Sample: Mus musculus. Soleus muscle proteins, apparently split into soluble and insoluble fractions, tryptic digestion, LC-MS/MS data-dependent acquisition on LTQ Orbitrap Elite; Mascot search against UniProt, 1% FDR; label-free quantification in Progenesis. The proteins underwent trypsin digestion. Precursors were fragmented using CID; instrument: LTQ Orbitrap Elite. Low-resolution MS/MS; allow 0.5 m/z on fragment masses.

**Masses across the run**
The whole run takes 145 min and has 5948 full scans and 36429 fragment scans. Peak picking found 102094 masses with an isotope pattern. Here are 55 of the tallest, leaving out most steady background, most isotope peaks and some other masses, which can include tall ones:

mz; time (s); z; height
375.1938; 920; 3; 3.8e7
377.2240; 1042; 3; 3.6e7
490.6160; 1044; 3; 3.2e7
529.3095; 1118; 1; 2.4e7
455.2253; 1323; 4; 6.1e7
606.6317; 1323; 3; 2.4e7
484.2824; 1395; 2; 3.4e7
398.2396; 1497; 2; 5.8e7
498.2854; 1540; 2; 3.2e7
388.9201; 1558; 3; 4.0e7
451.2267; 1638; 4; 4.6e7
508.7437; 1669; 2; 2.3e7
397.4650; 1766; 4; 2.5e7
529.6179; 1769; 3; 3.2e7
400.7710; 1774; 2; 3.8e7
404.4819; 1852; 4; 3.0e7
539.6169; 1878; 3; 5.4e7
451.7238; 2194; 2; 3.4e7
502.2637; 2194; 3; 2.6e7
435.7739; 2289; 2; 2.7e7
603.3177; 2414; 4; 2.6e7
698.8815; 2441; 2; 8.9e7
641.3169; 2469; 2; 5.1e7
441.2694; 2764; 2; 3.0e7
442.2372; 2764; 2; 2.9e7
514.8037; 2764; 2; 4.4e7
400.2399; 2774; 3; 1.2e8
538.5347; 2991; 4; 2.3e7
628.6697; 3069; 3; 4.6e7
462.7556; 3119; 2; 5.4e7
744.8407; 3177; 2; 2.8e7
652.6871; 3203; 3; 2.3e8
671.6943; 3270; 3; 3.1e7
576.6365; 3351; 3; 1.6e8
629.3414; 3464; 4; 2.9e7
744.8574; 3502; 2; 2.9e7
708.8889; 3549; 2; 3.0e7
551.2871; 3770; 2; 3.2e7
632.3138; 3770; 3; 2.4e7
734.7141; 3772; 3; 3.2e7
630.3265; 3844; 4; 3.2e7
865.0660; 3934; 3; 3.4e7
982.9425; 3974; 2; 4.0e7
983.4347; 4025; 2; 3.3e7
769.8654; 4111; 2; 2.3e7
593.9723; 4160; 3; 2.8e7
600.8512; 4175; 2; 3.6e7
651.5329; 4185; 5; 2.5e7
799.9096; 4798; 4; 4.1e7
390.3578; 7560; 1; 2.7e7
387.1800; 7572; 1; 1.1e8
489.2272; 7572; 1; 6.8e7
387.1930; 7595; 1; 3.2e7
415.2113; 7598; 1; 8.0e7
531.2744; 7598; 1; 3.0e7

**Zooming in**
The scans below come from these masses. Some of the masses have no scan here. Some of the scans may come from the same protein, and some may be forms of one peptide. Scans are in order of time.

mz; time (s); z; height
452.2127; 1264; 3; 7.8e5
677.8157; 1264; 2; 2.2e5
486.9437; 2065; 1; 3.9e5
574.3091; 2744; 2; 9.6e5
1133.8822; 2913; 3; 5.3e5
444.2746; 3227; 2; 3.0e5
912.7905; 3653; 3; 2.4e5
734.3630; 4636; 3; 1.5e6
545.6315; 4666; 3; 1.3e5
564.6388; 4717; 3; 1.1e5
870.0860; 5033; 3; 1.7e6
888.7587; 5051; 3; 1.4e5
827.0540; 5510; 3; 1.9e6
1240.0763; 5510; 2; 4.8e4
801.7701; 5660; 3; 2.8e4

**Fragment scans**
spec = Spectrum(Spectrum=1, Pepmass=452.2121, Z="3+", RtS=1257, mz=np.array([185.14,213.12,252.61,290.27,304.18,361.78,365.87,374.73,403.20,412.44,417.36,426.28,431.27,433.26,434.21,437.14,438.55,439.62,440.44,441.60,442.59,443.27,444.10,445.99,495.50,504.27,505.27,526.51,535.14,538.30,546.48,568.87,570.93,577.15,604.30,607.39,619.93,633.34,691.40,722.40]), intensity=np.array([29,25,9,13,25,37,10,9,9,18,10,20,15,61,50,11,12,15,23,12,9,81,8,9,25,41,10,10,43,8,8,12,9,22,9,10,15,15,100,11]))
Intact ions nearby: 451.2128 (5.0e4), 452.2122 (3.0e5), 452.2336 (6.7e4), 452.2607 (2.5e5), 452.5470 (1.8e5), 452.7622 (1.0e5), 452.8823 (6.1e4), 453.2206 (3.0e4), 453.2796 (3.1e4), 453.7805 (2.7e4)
Ranking:
1) VQHELDEAEER (prob. 99%)
Assigned peaks:
y3 433.26
y4 504.27
b6^2+ 361.78
y2 304.18
b7^2+ 426.28
y7^2+ 431.27
y5 633.34
b6 722.40
y4 13C 505.27
b5 607.39
b9^2+ 526.51
b7-H2O^2+ 417.36
y6^2+ 374.73

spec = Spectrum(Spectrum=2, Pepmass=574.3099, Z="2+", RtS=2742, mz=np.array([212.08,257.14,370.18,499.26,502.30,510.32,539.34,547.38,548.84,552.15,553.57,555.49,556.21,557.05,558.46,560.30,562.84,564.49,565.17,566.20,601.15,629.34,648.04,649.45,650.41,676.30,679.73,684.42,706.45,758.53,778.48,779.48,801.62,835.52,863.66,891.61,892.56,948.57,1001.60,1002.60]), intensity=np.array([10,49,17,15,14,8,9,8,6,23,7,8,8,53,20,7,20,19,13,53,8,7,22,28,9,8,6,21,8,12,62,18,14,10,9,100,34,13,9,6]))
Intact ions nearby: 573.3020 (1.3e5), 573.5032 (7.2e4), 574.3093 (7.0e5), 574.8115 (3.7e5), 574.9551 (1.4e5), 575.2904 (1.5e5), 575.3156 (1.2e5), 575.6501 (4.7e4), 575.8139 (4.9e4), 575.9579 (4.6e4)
Ranking:
1) (cam)-AQLEFNQIK (prob. 85%)
Assigned peaks:
y7 891.61
y6 778.48
parent-NH3^2+ 566.20
b2 257.14
y7 13C 892.56
y5 649.45
y6 13C 779.48
b3 370.18
b4 499.26
y4 502.30
parent-H2O^2+ 565.17
y5 13C 650.41
b8 or y8-H2O 1001.60
y8^2+ 510.32
b5-NH3 629.34

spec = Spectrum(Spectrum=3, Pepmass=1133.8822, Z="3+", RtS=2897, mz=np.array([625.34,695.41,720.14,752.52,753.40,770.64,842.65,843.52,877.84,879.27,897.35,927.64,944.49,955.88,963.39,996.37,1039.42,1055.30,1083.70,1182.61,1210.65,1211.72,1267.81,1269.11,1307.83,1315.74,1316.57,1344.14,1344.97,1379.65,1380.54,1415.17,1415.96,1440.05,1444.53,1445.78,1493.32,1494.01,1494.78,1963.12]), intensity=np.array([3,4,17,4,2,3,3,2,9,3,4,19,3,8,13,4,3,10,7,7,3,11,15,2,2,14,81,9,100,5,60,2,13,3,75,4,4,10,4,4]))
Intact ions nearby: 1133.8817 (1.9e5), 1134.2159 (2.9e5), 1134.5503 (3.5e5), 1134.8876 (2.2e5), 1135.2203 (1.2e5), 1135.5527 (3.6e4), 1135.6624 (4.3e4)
Ranking:
1) GNDGAVGAAGPP(ox)GPTGPTGPP(ox)GFP(ox)GAVGAKGEAGPQGAR (prob. 25%)
Assigned peaks:
y16^2+ 720.14
y29^2+ 1315.74
b12-NH3 963.39
y30^2+ 1344.14
y21^2+ 955.88
y31^2+ 1379.65
y34^2+ 1493.32
y9 842.65
b8-NH3 625.34
y27^2+ 1210.65
b21^2+ 879.27
y32^2+ 1415.17

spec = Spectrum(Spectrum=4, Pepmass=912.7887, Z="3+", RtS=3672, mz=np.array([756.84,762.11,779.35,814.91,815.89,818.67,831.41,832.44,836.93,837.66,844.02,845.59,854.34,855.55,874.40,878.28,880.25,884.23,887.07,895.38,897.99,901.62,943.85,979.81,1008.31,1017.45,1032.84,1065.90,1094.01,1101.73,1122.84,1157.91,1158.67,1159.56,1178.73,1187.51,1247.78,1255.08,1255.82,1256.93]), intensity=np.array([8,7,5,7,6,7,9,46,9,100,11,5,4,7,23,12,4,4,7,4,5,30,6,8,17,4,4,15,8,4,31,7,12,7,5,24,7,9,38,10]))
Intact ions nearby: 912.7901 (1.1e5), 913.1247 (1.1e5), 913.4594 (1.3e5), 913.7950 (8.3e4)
Ranking:
1) VQHELDEAEERADIAESQVNK(cam)LR (prob. 30%)
Assigned peaks:
y7 901.62
y17^2+ 1008.31
y18^2+ 1065.90
y21^2+ 1255.08
y9 1101.73

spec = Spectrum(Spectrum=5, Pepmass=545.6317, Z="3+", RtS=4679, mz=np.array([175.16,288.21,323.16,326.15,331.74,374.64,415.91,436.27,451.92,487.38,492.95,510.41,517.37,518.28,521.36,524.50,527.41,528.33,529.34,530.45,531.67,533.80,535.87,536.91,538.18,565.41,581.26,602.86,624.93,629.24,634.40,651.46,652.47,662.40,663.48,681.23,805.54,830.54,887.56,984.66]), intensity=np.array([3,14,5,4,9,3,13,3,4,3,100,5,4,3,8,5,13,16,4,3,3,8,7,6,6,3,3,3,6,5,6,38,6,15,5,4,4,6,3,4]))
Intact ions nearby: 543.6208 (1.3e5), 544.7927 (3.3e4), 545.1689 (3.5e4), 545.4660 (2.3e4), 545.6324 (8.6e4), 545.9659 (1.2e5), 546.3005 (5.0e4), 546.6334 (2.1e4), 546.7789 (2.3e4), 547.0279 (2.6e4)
Ranking:
1) PQNVVLPGPAPWGFR (prob. 99%)
Assigned peaks:
y9^2+ 492.95
b6 651.46
y5 662.40
y7^2+ 415.91
y5^2+ 331.74
b5-NH3 521.36
b11^2+ 535.87
b6 13C 652.47
y7 830.54
b6-NH3 634.40
b3-NH3 323.16
y5 13C 663.48
y9 984.66
b9^2+ 451.92
b8 805.54
y8 887.56
b10^2+ 487.38
y1 175.16
y4 565.41

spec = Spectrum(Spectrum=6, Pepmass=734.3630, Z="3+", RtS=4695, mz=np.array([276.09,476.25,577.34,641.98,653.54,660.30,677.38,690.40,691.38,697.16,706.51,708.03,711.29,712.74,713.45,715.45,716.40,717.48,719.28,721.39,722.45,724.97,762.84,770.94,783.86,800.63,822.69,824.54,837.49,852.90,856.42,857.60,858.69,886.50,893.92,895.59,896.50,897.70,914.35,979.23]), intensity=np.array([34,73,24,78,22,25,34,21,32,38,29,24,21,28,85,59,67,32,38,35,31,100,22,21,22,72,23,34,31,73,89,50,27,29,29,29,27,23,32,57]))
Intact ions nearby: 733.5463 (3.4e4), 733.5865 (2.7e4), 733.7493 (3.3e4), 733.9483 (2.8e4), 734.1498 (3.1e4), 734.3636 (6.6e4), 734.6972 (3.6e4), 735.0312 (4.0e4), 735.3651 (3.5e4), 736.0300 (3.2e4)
Ranking: unknown

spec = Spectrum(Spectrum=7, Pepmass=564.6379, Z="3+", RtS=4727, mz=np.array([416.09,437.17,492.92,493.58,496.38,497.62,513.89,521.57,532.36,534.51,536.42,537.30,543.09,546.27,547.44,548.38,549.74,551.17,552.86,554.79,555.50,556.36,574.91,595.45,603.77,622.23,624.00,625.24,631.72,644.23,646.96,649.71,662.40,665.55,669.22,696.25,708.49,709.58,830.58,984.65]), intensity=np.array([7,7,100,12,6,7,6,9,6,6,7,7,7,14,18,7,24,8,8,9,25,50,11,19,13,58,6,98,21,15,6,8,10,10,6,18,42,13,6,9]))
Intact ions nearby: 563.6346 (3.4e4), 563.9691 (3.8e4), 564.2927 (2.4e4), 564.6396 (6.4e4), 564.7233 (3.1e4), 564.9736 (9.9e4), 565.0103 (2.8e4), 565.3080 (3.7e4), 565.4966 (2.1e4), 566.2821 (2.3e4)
Ranking:
1) (cam)-PQNVVLPGPAPWGFR (prob. 40%)
Assigned peaks:
y9^2+ 492.92
b6 708.49
b11-H2O^2+ 555.50
y10^2+ 549.74
b5 595.45
y4-H2O 547.44
b6 13C 709.58
y5 662.40
y9 984.65
y7^2+ 416.09
b4 496.38
y7 830.58

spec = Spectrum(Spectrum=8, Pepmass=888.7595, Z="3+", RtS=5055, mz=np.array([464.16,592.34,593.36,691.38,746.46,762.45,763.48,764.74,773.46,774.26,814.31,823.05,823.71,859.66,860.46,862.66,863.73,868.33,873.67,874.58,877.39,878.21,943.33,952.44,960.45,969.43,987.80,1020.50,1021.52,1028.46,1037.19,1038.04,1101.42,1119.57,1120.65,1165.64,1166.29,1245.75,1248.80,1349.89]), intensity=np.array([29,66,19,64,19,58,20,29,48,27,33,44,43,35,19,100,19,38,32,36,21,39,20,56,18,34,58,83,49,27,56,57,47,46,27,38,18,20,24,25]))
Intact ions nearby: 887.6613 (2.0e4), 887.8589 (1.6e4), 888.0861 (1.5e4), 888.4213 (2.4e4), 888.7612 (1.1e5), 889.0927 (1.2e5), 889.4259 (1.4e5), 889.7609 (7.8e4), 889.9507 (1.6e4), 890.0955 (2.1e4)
Ranking:
1) (cam)-KKMDADLSQLQTEVEEAVQEC(cam)R (prob. 45%)
2) KK(cam)MDADLSQLQTEVEEAVQEC(cam)R (prob. 10%)
3) K(cam)KMDADLSQLQTEVEEAVQEC(cam)R (prob. 10%)
Assigned peaks, assuming the first:
y8 1020.50
y4 592.34
y5 691.38
y6 762.45
b17^2+ 987.80
b16^2+ 952.44
b18^2+ 1037.19
y8 13C 1021.52
b13^2+ 773.46
b19^2+ 1101.42
y9 1119.57
b14^2+ 823.05
b20^2+ 1165.64
y3 464.16
b13-H2O^2+ or b13-NH3^2+ 764.74
b18-H2O^2+ or b18-NH3^2+ 1028.46
y9 13C 1120.65
y10 1248.80
b16-H2O^2+ or b16-NH3^2+ 943.33
y6 13C 763.48
b21^2+ 1245.75
b6 746.46
y4 13C 593.36
y16^2+ 960.45

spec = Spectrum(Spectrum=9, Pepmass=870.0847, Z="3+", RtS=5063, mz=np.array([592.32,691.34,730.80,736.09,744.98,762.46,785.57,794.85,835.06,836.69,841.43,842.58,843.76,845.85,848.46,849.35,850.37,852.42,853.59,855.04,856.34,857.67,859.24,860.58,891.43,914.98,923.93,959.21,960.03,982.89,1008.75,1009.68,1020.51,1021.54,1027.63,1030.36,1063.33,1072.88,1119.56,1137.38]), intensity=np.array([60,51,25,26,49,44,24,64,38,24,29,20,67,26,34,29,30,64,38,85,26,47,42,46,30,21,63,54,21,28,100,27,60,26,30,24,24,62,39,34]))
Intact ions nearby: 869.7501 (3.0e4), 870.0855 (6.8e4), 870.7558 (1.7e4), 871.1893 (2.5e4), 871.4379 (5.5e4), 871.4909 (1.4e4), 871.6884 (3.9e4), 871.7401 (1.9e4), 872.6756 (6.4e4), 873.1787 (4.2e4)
Ranking:
1) KKMDADLSQLQTEVEEAVQEC(cam)R selected as M+1 (prob. 65%)
2) KKMDADLSQLQ(deam)TEVEEAVQEC(cam)R (prob. 10%)
3) KKMDADLSQ(deam)LQTEVEEAVQEC(cam)R (prob. 10%)
Assigned peaks, assuming the first:
b18^2+ 1008.75
b14^2+ 794.85
b16^2+ 923.93
b19^2+ 1072.88
y8 1020.51
y4 592.32
b17^2+ 959.21
y5 691.34
b13^2+ 744.98
y6 762.46
b15^2+ 859.24
y9 1119.56
b20^2+ 1137.38
y7 891.43
y8 13C 1021.54
b13-H2O^2+ 736.09

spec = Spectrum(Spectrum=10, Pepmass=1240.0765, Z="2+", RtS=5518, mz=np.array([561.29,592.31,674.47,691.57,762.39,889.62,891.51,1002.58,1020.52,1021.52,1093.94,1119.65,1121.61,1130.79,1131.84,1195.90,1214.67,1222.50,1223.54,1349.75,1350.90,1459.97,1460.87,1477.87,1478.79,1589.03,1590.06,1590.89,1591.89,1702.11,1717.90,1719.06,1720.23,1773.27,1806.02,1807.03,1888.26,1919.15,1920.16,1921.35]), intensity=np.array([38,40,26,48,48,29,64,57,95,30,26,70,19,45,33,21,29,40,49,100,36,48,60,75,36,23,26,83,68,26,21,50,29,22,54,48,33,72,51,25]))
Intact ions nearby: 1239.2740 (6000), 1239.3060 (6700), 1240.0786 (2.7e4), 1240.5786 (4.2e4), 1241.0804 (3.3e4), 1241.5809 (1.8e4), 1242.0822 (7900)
Ranking:
1) KMDADLSQLQTEVEEAVQEC(cam)R (prob. 99%)
Assigned peaks:
y11 1349.75
y8 1020.52
y13 1590.89
y12 1477.87
y16 1919.15
y9 1119.65
y13 13C 1591.89
y7 891.51
b9 1002.58
y15 1806.02
y16 13C 1920.16
y14 1719.06
y15 13C 1807.03
b13 1459.97
y5 691.57
y6 762.39
b10 1130.79
y4 592.31
b5 561.29
y11 13C 1350.90
y12 13C 1478.79
b17 1888.26
b10 13C 1131.84
y8 13C 1021.52
y14 13C 1720.23
b8 889.62
b11-NH3 1214.67
y14-NH3 1702.11
b6 674.47
b14 13C 1590.06
b14 1589.03
b15 1717.90

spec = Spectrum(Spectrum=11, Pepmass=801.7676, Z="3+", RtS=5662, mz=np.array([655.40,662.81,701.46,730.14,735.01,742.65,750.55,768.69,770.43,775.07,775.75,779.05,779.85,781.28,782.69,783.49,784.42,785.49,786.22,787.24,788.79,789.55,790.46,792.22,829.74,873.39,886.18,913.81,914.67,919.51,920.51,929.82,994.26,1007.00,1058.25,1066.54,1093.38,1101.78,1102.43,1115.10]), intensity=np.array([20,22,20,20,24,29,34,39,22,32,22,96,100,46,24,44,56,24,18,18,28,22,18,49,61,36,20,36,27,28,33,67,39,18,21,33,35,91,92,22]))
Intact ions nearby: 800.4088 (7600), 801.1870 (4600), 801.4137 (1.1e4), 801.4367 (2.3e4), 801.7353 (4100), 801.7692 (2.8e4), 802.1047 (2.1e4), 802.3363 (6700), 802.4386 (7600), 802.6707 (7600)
Ranking:
1) TVSQESLTPGKLEINFEQLLR selected as M+1 (prob. 35%)
2) TVSQ(deam)ESLTPGKLEINFEQLLR (prob. 20%)
3) TVSQESLTPGKLEIN(deam)FEQLLR (prob. 15%)
Assigned peaks, assuming the first:
y13^2+ 779.05
y19^2+ 1101.78
y16^2+ 929.82
y14^2+ 829.74
y17^2+ 994.26
b16^2+ 873.39
b14^2+ 742.65
y7 919.51
y19^3+ 735.01
y18^2+ or b19^2+ 1058.25
y15^2+ 886.18

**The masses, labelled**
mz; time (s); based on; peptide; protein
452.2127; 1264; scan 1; VQHELDEAEER; Myh7 (or a close relative)
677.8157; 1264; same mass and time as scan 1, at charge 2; VQHELDEAEER; Myh7 (or a close relative)
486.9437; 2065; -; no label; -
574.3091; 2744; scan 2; (cam)-AQLEFNQIK; Myh7 (or a close relative)
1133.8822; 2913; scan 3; GNDGAVGAAGPP(ox)GPTGPTGPP(ox)GFP(ox)GAVGAKGEAGPQGAR (only a guess); Col1a1, if the peptide is right
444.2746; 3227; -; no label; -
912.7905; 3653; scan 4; VQHELDEAEERADIAESQVNK(cam)LR (only a guess); Myh7 (or a close relative), if the peptide is right
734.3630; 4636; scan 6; no label; -
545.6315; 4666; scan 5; PQNVVLPGPAPWGFR; Pdlim3
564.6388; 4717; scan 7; (cam)-PQNVVLPGPAPWGFR (only a guess); Pdlim3, if the peptide is right
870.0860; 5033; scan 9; KKMDADLSQLQTEVEEAVQEC(cam)R selected as M+1 (modification uncertain); Myh7
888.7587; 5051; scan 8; (cam)-KKMDADLSQLQTEVEEAVQEC(cam)R (only a guess); Myh7, if the peptide is right
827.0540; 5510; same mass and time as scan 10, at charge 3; KMDADLSQLQTEVEEAVQEC(cam)R; Myh7
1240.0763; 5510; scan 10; KMDADLSQLQTEVEEAVQEC(cam)R; Myh7
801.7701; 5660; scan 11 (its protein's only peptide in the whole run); TVSQESLTPGKLEINFEQLLR selected as M+1 (only a guess); Nexn, if the peptide is right (rests on one peptide)

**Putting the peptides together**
- Scans 1, 2, 9 and 10: 4 peptides of Myosin-7 (Myh7, Q91Z83). These scans cover residues 1561-1569, 1728-1749 and 1899-1909 of its 1935 residues. 2 of the peptides could also come from a close relative. Scans 4 and 8 may belong here too.